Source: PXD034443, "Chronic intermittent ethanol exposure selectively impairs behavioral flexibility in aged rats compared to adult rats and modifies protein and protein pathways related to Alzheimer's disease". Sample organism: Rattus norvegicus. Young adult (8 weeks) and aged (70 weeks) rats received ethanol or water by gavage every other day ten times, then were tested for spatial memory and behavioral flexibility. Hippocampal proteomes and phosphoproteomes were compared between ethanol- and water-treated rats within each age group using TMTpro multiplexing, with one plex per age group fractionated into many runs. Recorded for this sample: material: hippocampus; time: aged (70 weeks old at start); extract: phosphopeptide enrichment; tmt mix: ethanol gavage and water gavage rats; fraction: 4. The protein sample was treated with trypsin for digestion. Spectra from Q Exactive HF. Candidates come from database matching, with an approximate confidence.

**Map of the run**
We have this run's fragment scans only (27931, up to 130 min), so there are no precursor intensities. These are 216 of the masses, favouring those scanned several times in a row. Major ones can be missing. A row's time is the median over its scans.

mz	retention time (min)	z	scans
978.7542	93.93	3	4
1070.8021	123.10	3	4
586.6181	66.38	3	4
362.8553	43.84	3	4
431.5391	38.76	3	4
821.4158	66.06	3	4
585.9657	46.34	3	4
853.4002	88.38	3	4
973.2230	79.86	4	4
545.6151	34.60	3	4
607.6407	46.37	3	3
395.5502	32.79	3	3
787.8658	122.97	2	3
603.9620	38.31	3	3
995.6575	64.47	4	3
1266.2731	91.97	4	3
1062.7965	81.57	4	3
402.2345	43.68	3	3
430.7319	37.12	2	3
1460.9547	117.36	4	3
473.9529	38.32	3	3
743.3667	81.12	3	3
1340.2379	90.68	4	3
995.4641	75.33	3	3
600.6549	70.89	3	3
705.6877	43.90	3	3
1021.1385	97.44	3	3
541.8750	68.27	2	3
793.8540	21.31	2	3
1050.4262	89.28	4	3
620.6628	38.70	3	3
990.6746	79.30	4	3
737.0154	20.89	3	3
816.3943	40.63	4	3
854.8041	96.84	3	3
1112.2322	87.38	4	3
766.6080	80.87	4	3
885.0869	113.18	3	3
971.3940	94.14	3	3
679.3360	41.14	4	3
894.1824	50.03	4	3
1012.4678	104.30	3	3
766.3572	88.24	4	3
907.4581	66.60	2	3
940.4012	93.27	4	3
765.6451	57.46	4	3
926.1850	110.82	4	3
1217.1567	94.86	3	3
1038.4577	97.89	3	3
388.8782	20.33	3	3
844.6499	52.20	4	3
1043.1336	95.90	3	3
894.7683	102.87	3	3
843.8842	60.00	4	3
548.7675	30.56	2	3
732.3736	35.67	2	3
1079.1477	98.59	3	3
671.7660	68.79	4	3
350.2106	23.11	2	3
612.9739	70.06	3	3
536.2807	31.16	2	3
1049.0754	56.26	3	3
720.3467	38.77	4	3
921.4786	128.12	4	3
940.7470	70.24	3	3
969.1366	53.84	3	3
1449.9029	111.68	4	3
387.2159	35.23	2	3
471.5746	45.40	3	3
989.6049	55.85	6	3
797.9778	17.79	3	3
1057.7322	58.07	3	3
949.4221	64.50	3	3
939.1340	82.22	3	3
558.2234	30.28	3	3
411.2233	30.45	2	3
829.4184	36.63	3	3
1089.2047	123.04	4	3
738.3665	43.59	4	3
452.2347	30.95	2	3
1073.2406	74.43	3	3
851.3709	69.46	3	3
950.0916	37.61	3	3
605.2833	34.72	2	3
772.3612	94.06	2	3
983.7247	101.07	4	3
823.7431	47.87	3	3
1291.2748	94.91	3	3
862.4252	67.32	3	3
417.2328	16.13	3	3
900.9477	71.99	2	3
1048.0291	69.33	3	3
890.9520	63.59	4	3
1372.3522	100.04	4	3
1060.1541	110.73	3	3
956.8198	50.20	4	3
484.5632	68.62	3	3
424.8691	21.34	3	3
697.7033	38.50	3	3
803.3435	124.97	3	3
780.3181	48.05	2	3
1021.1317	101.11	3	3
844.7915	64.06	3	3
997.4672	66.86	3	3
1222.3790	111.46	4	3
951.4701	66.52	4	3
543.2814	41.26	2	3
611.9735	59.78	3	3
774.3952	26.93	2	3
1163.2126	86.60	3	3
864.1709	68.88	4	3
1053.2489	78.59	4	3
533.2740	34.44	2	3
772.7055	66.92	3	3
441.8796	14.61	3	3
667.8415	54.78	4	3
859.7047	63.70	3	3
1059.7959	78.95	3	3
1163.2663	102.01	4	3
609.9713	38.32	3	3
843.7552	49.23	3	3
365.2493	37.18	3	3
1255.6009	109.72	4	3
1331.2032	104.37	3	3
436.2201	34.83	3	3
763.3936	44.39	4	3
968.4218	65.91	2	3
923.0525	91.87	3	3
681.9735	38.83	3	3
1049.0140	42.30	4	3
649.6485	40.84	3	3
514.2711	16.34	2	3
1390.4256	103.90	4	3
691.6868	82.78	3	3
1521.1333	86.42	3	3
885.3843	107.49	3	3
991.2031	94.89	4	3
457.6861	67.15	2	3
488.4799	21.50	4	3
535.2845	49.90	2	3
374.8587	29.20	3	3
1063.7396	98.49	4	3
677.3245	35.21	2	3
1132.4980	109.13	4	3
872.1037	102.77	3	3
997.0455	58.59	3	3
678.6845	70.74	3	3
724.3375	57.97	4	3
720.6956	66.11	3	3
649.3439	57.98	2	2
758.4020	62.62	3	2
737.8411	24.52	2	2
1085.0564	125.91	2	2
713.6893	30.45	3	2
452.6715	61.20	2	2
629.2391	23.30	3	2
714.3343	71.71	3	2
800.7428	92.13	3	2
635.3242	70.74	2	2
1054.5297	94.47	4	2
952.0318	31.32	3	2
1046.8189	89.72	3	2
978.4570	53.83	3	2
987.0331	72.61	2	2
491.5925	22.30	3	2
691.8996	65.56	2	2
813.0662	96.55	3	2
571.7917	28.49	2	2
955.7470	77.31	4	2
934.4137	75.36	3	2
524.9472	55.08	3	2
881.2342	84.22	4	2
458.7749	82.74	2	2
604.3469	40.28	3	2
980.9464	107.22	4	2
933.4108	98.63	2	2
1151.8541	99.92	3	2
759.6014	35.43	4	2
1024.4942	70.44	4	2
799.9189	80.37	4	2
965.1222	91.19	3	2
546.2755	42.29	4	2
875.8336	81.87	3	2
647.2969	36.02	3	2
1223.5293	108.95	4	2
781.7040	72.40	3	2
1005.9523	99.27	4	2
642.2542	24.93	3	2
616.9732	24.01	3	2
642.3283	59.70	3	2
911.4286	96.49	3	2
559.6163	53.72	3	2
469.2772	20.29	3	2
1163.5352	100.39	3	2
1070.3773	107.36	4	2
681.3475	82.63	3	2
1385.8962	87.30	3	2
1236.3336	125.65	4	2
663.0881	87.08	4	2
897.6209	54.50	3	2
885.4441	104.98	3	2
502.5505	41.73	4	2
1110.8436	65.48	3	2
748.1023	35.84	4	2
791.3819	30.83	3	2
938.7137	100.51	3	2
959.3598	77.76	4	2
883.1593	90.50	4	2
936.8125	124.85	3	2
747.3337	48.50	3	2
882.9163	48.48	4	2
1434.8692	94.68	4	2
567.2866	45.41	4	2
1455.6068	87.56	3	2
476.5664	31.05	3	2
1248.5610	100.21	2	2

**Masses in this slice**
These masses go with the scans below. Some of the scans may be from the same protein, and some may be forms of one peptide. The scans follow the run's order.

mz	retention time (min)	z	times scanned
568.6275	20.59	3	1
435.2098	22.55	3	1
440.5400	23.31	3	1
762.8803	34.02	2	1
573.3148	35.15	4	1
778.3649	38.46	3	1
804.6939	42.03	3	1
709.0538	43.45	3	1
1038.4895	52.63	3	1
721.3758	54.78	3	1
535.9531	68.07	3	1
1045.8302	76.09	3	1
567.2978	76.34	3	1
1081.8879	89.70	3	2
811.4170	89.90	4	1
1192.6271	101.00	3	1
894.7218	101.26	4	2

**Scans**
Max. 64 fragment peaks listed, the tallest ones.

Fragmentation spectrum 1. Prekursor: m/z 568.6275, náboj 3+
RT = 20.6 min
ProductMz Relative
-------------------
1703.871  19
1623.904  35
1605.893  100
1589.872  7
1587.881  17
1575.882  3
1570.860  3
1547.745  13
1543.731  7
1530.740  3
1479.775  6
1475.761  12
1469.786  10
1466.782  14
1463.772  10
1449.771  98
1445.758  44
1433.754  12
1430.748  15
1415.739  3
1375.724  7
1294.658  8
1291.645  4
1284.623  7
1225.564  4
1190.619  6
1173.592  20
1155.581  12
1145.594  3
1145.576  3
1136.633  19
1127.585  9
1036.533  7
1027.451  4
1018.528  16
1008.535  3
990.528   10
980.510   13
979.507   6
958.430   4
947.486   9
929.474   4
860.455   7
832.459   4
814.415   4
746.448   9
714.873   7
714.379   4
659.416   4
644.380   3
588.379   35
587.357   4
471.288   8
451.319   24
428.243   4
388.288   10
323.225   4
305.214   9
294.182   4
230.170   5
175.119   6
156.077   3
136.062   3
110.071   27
Identified fragments: 451.319 y1+ | 588.379 y2+ | 659.416 y3+ | 746.448 y4+ | 958.430 b6+ | 1145.594 y9-H3PO4+ | 1225.564 y9-H2O+ | 587.357 b3-H3PO4+ | 294.182 b3-H3PO4++ | 644.380 b4-H3PO4+ | 860.455 b6-H3PO4+ | 947.486 b7-H3PO4+ | 1027.451 b7-H2O+ | 1018.528 b8-H3PO4+ | 1155.581 b9-H3PO4+ | 1703.871 parent+ | 110.071 imm(H) | 305.214 whole tag
What it could be: {"[+304.2071]-RGS[+79.9663]GSESAHK[+304.2071]": "95%"}

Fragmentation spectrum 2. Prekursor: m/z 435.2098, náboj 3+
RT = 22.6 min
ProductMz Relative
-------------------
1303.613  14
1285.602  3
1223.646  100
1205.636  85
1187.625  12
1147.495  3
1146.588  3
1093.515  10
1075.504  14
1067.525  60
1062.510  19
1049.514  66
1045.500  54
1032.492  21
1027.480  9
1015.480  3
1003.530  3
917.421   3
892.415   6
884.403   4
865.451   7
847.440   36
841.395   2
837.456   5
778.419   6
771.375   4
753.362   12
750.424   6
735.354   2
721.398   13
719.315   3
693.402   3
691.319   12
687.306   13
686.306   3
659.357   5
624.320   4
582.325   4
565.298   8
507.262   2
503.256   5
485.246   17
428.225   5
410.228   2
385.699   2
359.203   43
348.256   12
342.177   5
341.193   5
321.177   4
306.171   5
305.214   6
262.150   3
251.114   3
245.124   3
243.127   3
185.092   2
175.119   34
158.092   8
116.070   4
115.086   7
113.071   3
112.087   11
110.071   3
Identified fragments: 175.119 y1+ | 262.150 y2+ | 359.203 y3+ | 565.298 b2+ | 721.398 b3+ | 778.419 b4+ | 158.092 y1-NH3+ | 245.124 y2-NH3+ | 341.193 y3-H2O+ | 342.177 y3-NH3+ | 428.225 y4-H3PO4+ | 485.246 y5-H3PO4+ | 243.127 y5-H3PO4++ | 321.177 y6-H3PO4++ | 385.699 y7-H3PO4++ | 847.440 b5-H3PO4+ | 693.402 a3+ | 750.424 a4+ | 1303.613 parent+ | 112.087 imm(R-NH3) | 305.214 whole tag
What it could be: {"[+304.2071]-MERGS[+79.9663]PSR": "99%"}

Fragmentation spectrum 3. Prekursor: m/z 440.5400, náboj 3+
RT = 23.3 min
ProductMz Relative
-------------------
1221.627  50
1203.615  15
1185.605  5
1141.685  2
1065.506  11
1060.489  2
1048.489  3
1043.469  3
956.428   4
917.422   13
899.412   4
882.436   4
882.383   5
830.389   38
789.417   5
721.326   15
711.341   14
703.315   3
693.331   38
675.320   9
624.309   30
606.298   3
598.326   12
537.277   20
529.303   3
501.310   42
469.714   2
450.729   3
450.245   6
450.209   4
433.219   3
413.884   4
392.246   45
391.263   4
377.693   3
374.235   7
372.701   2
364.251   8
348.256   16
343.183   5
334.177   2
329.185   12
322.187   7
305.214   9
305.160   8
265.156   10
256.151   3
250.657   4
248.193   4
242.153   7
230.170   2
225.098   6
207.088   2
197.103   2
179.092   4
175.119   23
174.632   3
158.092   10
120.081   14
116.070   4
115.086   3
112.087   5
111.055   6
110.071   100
Identified fragments: 175.119 y1+ | 322.187 y2+ | 450.245 y3+ | 537.277 y4+ | 624.309 y5+ | 392.246 b1+ | 529.303 b2+ | 265.156 b2++ | 158.092 y1-NH3+ | 305.160 y2-NH3+ | 433.219 y3-NH3+ | 606.298 y5-H2O+ | 693.331 y6-H3PO4+ | 830.389 y7-H3PO4+ | 256.151 b2-H2O++ | 598.326 b3-H3PO4+ | 343.183 b4-H3PO4++ | 450.729 b6-H3PO4++ | 364.251 a1+ | 501.310 a2+ | 110.071 imm(H) | 112.087 imm(R-NH3) | 120.081 imm(F) | 305.214 whole tag
What it could be: {"[+304.2071]-SHS[+79.9663]SSQFR": "98%"}

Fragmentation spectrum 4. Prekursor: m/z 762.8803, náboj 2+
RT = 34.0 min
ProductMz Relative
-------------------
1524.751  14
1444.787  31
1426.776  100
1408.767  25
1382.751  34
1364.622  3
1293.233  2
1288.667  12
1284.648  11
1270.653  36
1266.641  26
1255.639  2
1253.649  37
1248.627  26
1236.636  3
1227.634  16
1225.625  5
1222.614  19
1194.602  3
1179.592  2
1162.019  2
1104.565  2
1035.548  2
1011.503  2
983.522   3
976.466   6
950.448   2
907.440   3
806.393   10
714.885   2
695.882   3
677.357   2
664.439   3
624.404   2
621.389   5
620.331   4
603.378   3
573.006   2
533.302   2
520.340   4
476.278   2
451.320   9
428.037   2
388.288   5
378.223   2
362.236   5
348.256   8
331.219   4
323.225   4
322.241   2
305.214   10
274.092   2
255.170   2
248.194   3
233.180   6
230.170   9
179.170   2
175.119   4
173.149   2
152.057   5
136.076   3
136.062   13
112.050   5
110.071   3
Identified fragments: 451.320 y1+ | 362.236 b1+ | 476.278 b3+ | 533.302 b4+ | 620.331 b5+ | 677.357 b6+ | 806.393 b7+ | 907.440 b8+ | 520.340 y2-H3PO4+ | 621.389 y3-H3PO4+ | 976.466 b9-H3PO4+ | 1524.751 parent+ | 305.214 whole tag
What it could be: {"[+304.2071]-GGGGSGETS[+79.9663]K[+304.2071]": "90%"}

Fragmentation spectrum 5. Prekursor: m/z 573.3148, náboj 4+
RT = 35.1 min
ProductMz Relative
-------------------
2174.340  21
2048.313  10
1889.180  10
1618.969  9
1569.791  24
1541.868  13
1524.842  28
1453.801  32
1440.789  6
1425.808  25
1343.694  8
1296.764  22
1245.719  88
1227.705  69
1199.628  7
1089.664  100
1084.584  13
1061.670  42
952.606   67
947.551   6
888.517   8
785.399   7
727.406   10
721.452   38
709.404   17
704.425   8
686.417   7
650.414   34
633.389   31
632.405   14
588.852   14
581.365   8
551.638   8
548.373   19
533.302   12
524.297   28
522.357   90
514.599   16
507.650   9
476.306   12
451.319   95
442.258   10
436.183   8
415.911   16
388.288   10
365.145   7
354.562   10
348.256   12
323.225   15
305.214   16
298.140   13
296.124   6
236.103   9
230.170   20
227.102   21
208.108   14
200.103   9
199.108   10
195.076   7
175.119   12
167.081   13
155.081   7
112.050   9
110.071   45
Identified fragments: 451.319 y1+ | 522.357 y2+ | 650.414 y3+ | 721.452 y4+ | 947.551 y6+ | 952.606 b3+ | 1089.664 b4+ | 588.852 b5++ | 1343.694 b6+ | 1569.791 b8+ | 785.399 b8++ | 632.405 y3-H2O+ | 633.389 y3-NH3+ | 704.425 y4-NH3+ | 1245.719 b6-H3PO4+ | 1061.670 a4+ | 199.108 internal PE-CO | 200.103 internal AQ | 227.102 internal PE | 298.140 internal PEA | 110.071 imm(H) | 305.214 whole tag
What it could be: {"[+304.2071]-K[+304.2071]TNHSS[+79.9663]PEAQAK[+304.2071]": "98%"}

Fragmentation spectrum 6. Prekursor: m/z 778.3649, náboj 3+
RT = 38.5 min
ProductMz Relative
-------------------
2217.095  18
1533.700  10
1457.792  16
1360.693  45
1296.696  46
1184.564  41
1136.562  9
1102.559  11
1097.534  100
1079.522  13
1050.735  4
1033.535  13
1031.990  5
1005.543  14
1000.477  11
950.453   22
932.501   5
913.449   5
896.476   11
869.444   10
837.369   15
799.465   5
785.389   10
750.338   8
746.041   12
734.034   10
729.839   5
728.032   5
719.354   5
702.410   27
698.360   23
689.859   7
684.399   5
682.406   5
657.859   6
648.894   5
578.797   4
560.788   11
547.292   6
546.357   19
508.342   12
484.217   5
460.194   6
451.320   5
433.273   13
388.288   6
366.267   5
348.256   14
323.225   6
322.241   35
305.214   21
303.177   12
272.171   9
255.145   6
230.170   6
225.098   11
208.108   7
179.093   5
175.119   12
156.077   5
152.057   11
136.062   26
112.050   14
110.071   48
Identified fragments: 175.119 y1+ | 272.171 y2+ | 698.360 y6+ | 785.389 y7+ | 913.449 y8+ | 1000.477 y9+ | 1097.534 y10+ | 1184.564 y11+ | 1533.700 y14+ | 433.273 b1+ | 546.357 b2+ | 255.145 y2-NH3+ | 1079.522 y10-H2O+ | 702.410 b4-H3PO4+ | 799.465 b5-H3PO4+ | 110.071 imm(H) | 305.214 whole tag
What it could be: {"[+304.2071]-QLSS[+79.9663]PN[+0.9840]HSPSQSPNQSPR": "90%"}

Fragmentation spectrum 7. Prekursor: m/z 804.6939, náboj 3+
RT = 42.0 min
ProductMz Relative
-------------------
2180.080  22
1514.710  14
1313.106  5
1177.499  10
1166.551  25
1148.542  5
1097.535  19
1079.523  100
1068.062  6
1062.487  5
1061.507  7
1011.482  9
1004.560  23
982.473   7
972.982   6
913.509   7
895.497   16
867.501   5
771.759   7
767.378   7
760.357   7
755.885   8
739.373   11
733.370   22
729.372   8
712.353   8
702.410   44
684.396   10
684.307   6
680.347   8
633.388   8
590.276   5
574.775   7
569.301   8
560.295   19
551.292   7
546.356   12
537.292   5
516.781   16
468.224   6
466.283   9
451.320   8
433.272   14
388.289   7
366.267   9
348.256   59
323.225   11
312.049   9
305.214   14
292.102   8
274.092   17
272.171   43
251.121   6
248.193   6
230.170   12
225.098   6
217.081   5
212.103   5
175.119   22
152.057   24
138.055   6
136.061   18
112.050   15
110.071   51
Relative to scan 6, this peptide measures about 78.99 Da heavier. Shared peaks include scan 6's b1+, b2+, y1+ and y2+.
Identified fragments: 175.119 y1+ | 272.171 y2+ | 1177.499 y10+ | 433.272 b1+ | 546.356 b2+ | 633.388 b3+ | 1011.482 b6+ | 1148.542 b7+ | 574.775 b7++ | 680.347 y6-H3PO4+ | 767.378 y7-H3PO4+ | 982.473 y9-H3PO4+ | 1079.523 y10-H3PO4+ | 1166.551 y11-H3PO4+ | 1514.710 y14-H3PO4+ | 702.410 b4-H3PO4+ | 913.509 b6-H3PO4+ | 569.301 b8-H3PO4++ | 212.103 internal PN | 225.098 internal HS | 110.071 imm(H) | 305.214 whole tag
What it could be: {"[+304.2071]-QLSS[+79.9663]PNHSPSQSPNQS[+79.9663]PR": "90%", "[+304.2071]-QLSS[+79.9663]PNHSPSQS[+79.9663]PNQSPR": "10%"}

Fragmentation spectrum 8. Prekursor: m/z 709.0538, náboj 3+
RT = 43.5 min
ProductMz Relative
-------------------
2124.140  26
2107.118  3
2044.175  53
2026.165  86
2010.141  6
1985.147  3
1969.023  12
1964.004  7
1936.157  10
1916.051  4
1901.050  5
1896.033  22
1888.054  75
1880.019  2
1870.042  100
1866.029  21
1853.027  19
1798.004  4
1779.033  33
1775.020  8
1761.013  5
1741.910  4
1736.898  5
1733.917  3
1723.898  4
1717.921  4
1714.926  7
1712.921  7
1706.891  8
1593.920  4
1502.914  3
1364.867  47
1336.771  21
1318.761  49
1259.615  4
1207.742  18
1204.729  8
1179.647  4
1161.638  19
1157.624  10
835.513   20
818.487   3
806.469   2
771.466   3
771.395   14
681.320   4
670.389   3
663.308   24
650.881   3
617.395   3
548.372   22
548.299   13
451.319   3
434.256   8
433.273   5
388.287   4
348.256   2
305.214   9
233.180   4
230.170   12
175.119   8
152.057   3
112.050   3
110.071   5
Identified fragments: 175.119 y1+ | 835.513 y4+ | 1364.867 y6+ | 434.256 b1+ | 818.487 y4-NH3+ | 1593.920 y8-H3PO4+ | 663.308 b3-H3PO4+ | 1853.027 b8-H3PO4+ | 305.214 whole tag
What it could be: {"[+304.2071]-EC[+57.0215]S[+79.9663]PK[+304.2071]PMK[+304.2071]R": "90%"}

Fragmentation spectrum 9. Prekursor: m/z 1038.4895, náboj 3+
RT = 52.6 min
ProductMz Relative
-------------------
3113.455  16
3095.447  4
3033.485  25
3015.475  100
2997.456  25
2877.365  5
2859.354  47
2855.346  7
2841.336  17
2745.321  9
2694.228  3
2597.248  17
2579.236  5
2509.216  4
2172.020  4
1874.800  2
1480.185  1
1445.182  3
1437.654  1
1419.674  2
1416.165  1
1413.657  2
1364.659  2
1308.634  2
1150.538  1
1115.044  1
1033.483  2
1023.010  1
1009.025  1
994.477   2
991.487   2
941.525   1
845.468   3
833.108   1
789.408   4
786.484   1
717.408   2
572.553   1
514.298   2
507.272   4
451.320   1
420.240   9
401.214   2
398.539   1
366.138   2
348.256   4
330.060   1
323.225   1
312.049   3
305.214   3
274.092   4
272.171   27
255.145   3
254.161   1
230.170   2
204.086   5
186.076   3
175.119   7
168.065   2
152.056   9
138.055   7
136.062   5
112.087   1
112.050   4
Identified fragments: 175.119 y1+ | 272.171 y2+ | 401.214 y3+ | 514.298 y4+ | 789.408 y7+ | 994.477 y18++ | 2694.228 y25+ | 420.240 b1+ | 507.272 b2+ | 717.408 b4+ | 845.468 b5+ | 254.161 y2-H2O+ | 255.145 y2-NH3+ | 2509.216 y24-H3PO4+ | 3113.455 parent+ | 112.087 imm(R-NH3) | 305.214 whole tag
What it could be: {"[+304.2071]-DSPLQGS[+79.9663]GQQNSQAGQRNSTSSIEPR": "75%", "[+304.2071]-DSPLQGSGQQNSQAGQRNS[+79.9663]TSSIEPR": "10%"}

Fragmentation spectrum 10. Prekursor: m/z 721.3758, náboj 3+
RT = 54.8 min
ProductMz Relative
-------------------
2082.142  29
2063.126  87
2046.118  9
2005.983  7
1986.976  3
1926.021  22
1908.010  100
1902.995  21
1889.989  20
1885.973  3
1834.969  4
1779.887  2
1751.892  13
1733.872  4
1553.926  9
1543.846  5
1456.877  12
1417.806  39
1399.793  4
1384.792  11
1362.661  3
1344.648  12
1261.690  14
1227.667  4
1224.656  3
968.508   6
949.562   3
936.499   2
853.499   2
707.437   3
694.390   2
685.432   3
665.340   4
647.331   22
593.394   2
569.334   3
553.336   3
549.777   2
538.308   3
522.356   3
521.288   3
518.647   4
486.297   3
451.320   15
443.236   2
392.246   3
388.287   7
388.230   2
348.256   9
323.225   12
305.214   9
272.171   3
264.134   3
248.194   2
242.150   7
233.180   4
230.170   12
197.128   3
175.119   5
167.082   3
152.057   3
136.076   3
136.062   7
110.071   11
Identified fragments: 451.320 y1+ | 522.356 y2+ | 593.394 y3+ | 707.437 y4+ | 949.562 y6+ | 553.336 y7++ | 392.246 b1+ | 521.288 b2+ | 665.340 b4+ | 1399.793 y10-H3PO4+ | 1543.846 y12-H3PO4+ | 647.331 b4-H2O+ | 305.214 whole tag
What it could be: {"[+304.2071]-SEGSPS[+79.9663]QRLENAAK[+304.2071]": "60%", "[+304.2071]-SEGS[+79.9663]PSQRLENAAK[+304.2071]": "30%"}

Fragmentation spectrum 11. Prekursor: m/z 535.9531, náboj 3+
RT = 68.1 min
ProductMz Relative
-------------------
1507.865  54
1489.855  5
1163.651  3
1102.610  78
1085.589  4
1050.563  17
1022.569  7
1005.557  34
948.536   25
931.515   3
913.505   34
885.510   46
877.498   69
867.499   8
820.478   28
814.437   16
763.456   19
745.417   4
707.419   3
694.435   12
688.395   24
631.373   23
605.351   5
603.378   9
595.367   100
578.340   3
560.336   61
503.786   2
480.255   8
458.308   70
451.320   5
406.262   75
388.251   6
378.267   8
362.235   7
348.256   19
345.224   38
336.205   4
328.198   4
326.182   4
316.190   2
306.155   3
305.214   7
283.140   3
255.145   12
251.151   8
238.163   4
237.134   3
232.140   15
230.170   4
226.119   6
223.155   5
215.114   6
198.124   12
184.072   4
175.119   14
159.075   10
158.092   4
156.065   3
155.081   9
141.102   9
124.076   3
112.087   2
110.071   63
Identified fragments: 175.119 y1+ | 232.140 y2+ | 345.224 y3+ | 458.308 y4+ | 595.367 y5+ | 694.435 y6+ | 406.262 b1+ | 560.336 b3+ | 631.373 b4+ | 688.395 b5+ | 745.417 b6+ | 158.092 y1-NH3+ | 215.114 y2-NH3+ | 328.198 y3-NH3+ | 578.340 y5-NH3+ | 763.456 y7-H3PO4+ | 820.478 y8-H3PO4+ | 877.498 y9-H3PO4+ | 948.536 y10-H3PO4+ | 1005.557 y11-H3PO4+ | 1102.610 y12-H3PO4+ | 814.437 b7-H3PO4+ | 913.505 b8-H3PO4+ | 1050.563 b9-H3PO4+ | 1163.651 b10-H3PO4+ | 378.267 a1+ | 603.378 a4+ | 155.081 internal PG | 223.155 internal HL-CO | 226.119 internal PGA | 237.134 internal VH | 251.151 internal HL | 283.140 internal PGAG | 110.071 imm(H) | 112.087 imm(R-NH3) | 305.214 whole tag
What it could be: {"[+304.2071]-TPGAGGS[+79.9663]VHLLGR": "99%"}

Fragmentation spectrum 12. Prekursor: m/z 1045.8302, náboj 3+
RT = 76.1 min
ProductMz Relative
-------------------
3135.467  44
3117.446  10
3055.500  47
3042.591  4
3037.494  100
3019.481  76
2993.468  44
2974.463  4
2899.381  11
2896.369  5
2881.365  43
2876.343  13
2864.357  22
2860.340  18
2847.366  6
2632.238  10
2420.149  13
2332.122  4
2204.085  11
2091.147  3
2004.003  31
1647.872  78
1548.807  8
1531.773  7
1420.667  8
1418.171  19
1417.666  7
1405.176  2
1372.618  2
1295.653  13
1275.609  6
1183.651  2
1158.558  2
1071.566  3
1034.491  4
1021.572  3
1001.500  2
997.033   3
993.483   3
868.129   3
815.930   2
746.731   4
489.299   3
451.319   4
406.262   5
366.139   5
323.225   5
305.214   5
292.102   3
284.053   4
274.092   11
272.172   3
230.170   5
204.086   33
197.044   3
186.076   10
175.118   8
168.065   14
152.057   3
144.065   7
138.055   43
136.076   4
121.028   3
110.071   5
Identified fragments: 175.118 y1+ | 1295.653 y13+ | 1548.807 y15+ | 1647.872 y16+ | 2004.003 y20+ | 2204.085 y22+ | 406.262 b1+ | 1531.773 y15-NH3+ | 815.930 y16-NH3++ | 2632.238 y26-H3PO4+ | 489.299 b2-H2O+ | 1034.491 b7-H3PO4+ | 1275.609 b10-H3PO4+ | 3135.467 parent+ | 305.214 whole tag
What it could be: {"[+304.2071]-TTES[+79.9663]EAEGPSDVPRPGPAVAGPLNSC[+57.0215]R": "50%", "[+304.2071]-TT[+79.9663]ESEAEGPSDVPRPGPAVAGPLNSC[+57.0215]R": "40%"}

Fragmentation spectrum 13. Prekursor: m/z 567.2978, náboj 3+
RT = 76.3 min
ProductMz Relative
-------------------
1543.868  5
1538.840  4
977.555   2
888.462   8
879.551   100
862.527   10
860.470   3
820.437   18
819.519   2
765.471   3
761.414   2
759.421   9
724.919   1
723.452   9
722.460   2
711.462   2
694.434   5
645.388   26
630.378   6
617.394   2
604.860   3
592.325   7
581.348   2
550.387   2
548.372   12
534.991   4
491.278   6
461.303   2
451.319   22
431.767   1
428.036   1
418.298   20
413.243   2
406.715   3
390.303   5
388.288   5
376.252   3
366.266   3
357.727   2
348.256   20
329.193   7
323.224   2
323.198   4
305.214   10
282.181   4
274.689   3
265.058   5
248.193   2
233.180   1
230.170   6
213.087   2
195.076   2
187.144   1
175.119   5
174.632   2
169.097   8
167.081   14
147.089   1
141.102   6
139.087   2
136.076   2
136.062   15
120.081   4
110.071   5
Identified fragments: 451.319 y1+ | 548.372 y2+ | 274.689 y2++ | 406.715 y4++ | 418.298 b1+ | 630.378 b3+ | 759.421 b4+ | 888.462 b5+ | 617.394 y3-H3PO4+ | 357.727 y4-H3PO4++ | 390.303 a1+ | 860.470 a5+ | 305.214 whole tag
What it could be: {"[+304.2071]-LPDEEPS[+79.9663]PK[+304.2071]": "99%"}

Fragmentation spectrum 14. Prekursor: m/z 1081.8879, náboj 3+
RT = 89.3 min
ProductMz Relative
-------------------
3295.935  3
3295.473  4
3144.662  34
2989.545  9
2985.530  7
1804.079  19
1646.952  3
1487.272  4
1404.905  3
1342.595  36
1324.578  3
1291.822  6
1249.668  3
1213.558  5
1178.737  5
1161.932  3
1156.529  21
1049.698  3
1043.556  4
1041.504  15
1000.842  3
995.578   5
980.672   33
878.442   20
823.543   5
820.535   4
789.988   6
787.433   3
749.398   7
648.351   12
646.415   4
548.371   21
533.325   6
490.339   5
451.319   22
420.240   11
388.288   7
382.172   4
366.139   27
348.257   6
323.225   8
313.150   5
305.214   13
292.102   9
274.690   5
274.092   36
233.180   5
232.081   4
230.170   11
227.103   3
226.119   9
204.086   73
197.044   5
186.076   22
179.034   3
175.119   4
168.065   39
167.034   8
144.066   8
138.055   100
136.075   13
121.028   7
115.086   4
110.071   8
Identified fragments: 451.319 y1+ | 980.672 y3+ | 420.240 b1+ | 533.325 b2+ | 648.351 b3+ | 749.398 b4+ | 878.442 b5+ | 1041.504 b6+ | 1156.529 b7+ | 1213.558 b8+ | 1342.595 b9+ | 1049.698 y4-H2O+ | 1178.737 y5-H2O+ | 1291.822 y6-H2O+ | 646.415 y6-H2O++ | 1404.905 y7-H2O+ | 789.988 y9-H3PO4++ | 1804.079 y11-H3PO4+ | 995.578 y13-H3PO4++ | 1249.668 y17-H3PO4++ | 1324.578 b9-H2O+ | 136.075 imm(Y) | 305.214 whole tag
What it could be: {"[+304.2071]-DIDTEYN[+0.9840]GEPQS[+79.9663]SILESPK[+304.2071]K[+304.2071]": "90%"}

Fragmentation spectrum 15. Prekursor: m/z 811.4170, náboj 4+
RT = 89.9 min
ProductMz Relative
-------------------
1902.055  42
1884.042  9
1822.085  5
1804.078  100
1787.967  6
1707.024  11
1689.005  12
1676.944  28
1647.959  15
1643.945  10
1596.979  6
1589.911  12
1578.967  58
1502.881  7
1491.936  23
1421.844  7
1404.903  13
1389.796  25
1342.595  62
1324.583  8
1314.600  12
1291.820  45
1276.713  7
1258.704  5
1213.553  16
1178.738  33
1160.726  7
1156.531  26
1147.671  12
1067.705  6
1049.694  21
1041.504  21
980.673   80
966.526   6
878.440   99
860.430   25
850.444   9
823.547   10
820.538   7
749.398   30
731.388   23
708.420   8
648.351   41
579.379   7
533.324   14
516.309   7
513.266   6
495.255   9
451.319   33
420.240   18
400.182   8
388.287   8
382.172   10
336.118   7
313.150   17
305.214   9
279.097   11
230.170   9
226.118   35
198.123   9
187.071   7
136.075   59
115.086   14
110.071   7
Against scan 14, this peptide measures about 1.00 Da lighter. Recurring here: scan 14's b1+, b2+, b3+, b4+, b5+, b6+, y1+ and y3+.
Identified fragments: 451.319 y1+ | 980.673 y3+ | 1147.671 y4+ | 1276.713 y5+ | 1389.796 y6+ | 1502.881 y7+ | 1589.911 y8+ | 1676.944 y9+ | 1902.055 y11+ | 420.240 b1+ | 533.324 b2+ | 648.351 b3+ | 749.398 b4+ | 878.440 b5+ | 1041.504 b6+ | 1049.694 y4-H3PO4+ | 1178.738 y5-H3PO4+ | 1258.704 y5-H2O+ | 1291.820 y6-H3PO4+ | 1404.903 y7-H3PO4+ | 1491.936 y8-H3PO4+ | 1578.967 y9-H3PO4+ | 1707.024 y10-H3PO4+ | 1787.967 y10-NH3+ | 1804.078 y11-H3PO4+ | 1884.042 y11-H2O+ | 731.388 b4-H2O+ | 860.430 b5-H2O+ | 1324.583 b9-NH3+ | 850.444 a5+ | 187.071 internal GE | 198.123 internal PQ-CO | 226.118 internal PQ | 313.150 internal PQS | 400.182 internal PQSS | 513.266 internal PQSSI | 136.075 imm(Y) | 305.214 whole tag
What it could be: {"[+304.2071]-DIDTEYNGEPQSSILES[+79.9663]PK[+304.2071]K[+304.2071]": "90%"}

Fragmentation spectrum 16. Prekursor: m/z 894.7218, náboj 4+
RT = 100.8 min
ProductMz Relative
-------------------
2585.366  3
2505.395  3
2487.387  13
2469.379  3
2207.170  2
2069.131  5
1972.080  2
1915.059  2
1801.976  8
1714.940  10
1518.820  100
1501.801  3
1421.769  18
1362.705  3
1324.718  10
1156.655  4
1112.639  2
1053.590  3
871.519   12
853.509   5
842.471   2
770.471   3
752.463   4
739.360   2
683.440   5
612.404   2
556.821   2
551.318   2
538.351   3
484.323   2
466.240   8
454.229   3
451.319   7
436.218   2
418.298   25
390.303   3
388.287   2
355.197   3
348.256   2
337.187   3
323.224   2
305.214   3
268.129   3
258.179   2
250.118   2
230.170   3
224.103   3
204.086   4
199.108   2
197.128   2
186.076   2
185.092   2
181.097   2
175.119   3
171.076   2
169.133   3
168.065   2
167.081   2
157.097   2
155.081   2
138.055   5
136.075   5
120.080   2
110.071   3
Identified fragments: 175.119 y1+ | 466.240 y4+ | 1112.639 y7+ | 556.821 y7++ | 1324.718 y9+ | 1421.769 y10+ | 1518.820 y11+ | 1714.940 y13+ | 1801.976 y14+ | 1915.059 y15+ | 1972.080 y16+ | 2069.131 y17+ | 418.298 b1+ | 612.404 b3+ | 683.440 b4+ | 770.471 b5+ | 871.519 b6+ | 1156.655 b9+ | 1501.801 y11-NH3+ | 752.463 b5-H2O+ | 853.509 b6-H2O+ | 390.303 a1+ | 155.081 internal PG | 157.097 internal SP-CO | 167.081 internal SP-H2O | 169.133 internal PV-CO | 181.097 internal TP-H2O | 185.092 internal SP | 197.128 internal PV | 199.108 internal TP | 355.197 internal PGLS | 454.229 internal PPAST | 551.318 internal PGLSPV | 120.080 imm(F) | 305.214 whole tag
What it could be: {"[+304.2071]-LPPASTPTSPSS[+79.9663]PGLSPVPPPDK[+304.2071]VDGFSR": "75%", "[+304.2071]-LPPASTPTSPS[+79.9663]SPGLSPVPPPDK[+304.2071]VDGFSR": "20%"}

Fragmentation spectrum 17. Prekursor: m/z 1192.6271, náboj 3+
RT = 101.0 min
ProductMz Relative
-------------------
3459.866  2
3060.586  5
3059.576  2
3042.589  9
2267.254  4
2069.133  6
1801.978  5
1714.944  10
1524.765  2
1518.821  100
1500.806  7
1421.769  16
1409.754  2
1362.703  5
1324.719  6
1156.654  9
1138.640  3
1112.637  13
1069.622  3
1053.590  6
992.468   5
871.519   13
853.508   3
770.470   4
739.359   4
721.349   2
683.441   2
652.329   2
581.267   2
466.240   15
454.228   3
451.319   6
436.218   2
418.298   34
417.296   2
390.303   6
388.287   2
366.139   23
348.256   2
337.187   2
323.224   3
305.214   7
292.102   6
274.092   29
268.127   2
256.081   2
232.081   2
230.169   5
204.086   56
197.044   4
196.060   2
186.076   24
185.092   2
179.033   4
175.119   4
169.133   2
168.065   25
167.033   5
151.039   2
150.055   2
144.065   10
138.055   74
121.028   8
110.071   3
Identified fragments: 175.119 y1+ | 466.240 y4+ | 581.267 y5+ | 1112.637 y7+ | 1324.719 y9+ | 1421.769 y10+ | 1518.821 y11+ | 1714.944 y13+ | 1801.978 y14+ | 2069.133 y17+ | 418.298 b1+ | 683.441 b4+ | 770.470 b5+ | 871.519 b6+ | 1069.622 b8+ | 1156.654 b9+ | 1500.806 y11-H2O+ | 3060.586 y28-H3PO4+ | 853.508 b6-H2O+ | 1138.640 b9-H2O+ | 1409.754 b12-H3PO4+ | 390.303 a1+ | 185.092 internal SP | 454.228 internal PPAST | 305.214 whole tag
What it could be: {"[+304.2071]-LPPASTPTSPSS[+79.9663]PGLSPVPPPDK[+304.2071]VDGFSR": "75%", "[+304.2071]-LPPASTPTSPS[+79.9663]SPGLSPVPPPDK[+304.2071]VDGFSR": "20%"}

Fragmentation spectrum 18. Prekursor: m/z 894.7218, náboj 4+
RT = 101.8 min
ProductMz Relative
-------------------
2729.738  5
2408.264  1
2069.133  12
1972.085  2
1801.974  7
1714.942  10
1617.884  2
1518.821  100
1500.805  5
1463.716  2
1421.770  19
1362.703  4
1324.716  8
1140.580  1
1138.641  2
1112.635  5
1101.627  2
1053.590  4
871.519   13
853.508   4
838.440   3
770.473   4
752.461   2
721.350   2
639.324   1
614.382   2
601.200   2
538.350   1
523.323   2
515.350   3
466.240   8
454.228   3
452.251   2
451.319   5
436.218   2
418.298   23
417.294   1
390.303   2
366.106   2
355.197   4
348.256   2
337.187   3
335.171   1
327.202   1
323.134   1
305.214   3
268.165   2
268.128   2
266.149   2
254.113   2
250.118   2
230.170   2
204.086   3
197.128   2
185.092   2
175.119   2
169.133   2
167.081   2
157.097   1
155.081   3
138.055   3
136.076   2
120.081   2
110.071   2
Identified fragments: 175.119 y1+ | 466.240 y4+ | 1112.635 y7+ | 1324.716 y9+ | 1421.770 y10+ | 1518.821 y11+ | 1617.884 y12+ | 1714.942 y13+ | 1801.974 y14+ | 1972.085 y16+ | 2069.133 y17+ | 418.298 b1+ | 515.350 b2+ | 770.473 b5+ | 871.519 b6+ | 1500.805 y11-H2O+ | 752.461 b5-H2O+ | 853.508 b6-H2O+ | 1138.641 b9-H3PO4+ | 390.303 a1+ | 155.081 internal PG | 157.097 internal PS-CO | 167.081 internal PS-H2O | 169.133 internal PV-CO | 185.092 internal PS | 197.128 internal PV | 266.149 internal PPA | 268.165 internal PGL | 355.197 internal SPGL | 366.106 internal PTS[+79.9663] | 452.251 internal PGLSP | 454.228 internal PPAST | 120.081 imm(F) | 305.214 whole tag
What it could be: {"[+304.2071]-LPPASTPTS[+79.9663]PSSPGLSPVPPPDK[+304.2071]VDGFSR": "50%", "[+304.2071]-LPPASTPTSPSS[+79.9663]PGLSPVPPPDK[+304.2071]VDGFSR": "35%", "[+304.2071]-LPPASTPTSPS[+79.9663]SPGLSPVPPPDK[+304.2071]VDGFSR": "5%", "[+304.2071]-LPPASTPT[+79.9663]SPSSPGLSPVPPPDK[+304.2071]VDGFSR": "5%"}

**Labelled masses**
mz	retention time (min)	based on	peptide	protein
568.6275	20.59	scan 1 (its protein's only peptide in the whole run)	[+304.2071]-RGS[+79.9663]GSESAHK[+304.2071]	Rgs7bp (rests on one peptide)
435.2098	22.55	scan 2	[+304.2071]-MERGS[+79.9663]PSR	Fbxo41
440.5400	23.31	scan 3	[+304.2071]-SHS[+79.9663]SSQFR	Ppp2r5b
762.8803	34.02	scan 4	[+304.2071]-GGGGSGETS[+79.9663]K[+304.2071]	Fmn2
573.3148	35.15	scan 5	[+304.2071]-K[+304.2071]TNHSS[+79.9663]PEAQAK[+304.2071]	Map4k4
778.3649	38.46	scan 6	[+304.2071]-QLSS[+79.9663]PN[+0.9840]HSPSQSPNQSPR	Fmn2
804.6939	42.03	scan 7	[+304.2071]-QLSS[+79.9663]PNHSPSQSPNQS[+79.9663]PR (site uncertain)	Fmn2
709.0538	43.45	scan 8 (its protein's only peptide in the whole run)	[+304.2071]-EC[+57.0215]S[+79.9663]PK[+304.2071]PMK[+304.2071]R	Clvs1 (rests on one peptide)
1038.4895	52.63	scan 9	[+304.2071]-DSPLQGS[+79.9663]GQQNSQAGQRNSTSSIEPR (site uncertain)	Map4k4
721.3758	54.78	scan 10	[+304.2071]-SEGSPS[+79.9663]QRLENAAK[+304.2071] (site uncertain)	Map4k4
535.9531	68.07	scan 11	[+304.2071]-TPGAGGS[+79.9663]VHLLGR	Fmn2
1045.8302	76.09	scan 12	[+304.2071]-TTES[+79.9663]EAEGPSDVPRPGPAVAGPLNSC[+57.0215]R (site uncertain)	Fbxo41
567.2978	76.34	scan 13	[+304.2071]-LPDEEPS[+79.9663]PK[+304.2071]	Fmn2
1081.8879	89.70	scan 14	[+304.2071]-DIDTEYN[+0.9840]GEPQS[+79.9663]SILESPK[+304.2071]K[+304.2071]	Fmn2
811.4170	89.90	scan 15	[+304.2071]-DIDTEYNGEPQSSILES[+79.9663]PK[+304.2071]K[+304.2071]	Fmn2
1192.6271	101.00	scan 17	[+304.2071]-LPPASTPTSPSS[+79.9663]PGLSPVPPPDK[+304.2071]VDGFSR (site uncertain)	Ppp2r5b
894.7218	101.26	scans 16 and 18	[+304.2071]-LPPASTPTSPSS[+79.9663]PGLSPVPPPDK[+304.2071]VDGFSR (site uncertain)	Ppp2r5b

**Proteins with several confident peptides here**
- Scans 2 and 12: 2 peptides of F-box protein 41 (Fbxo41, A0A0G2K9A9). These scans cover residues 491-517 and 532-539 of its 952 residues.
- Scans 3, 16, 17 and 18: 2 peptides of Serine/threonine-protein phosphatase 2A 56 kDa regulatory subunit beta isoform (Ppp2r5b, Q80W83). These scans cover residues 5-33 and 44-51 of its 497 residues.
- Scans 4, 6, 7, 11, 13, 14 and 15: 5 peptides of Formin 2 (Fmn2, A0A8I6GLS8). These scans cover residues 52-61, 409-426, 477-489 and 615-643 of its 1592 residues.
- Scans 5, 9 and 10: 3 peptides of non-specific serine/threonine protein kinase (Map4k4, A0A0G2K7W4). These scans cover residues 573-584, 713-738 and 788-801 of its 1382 residues.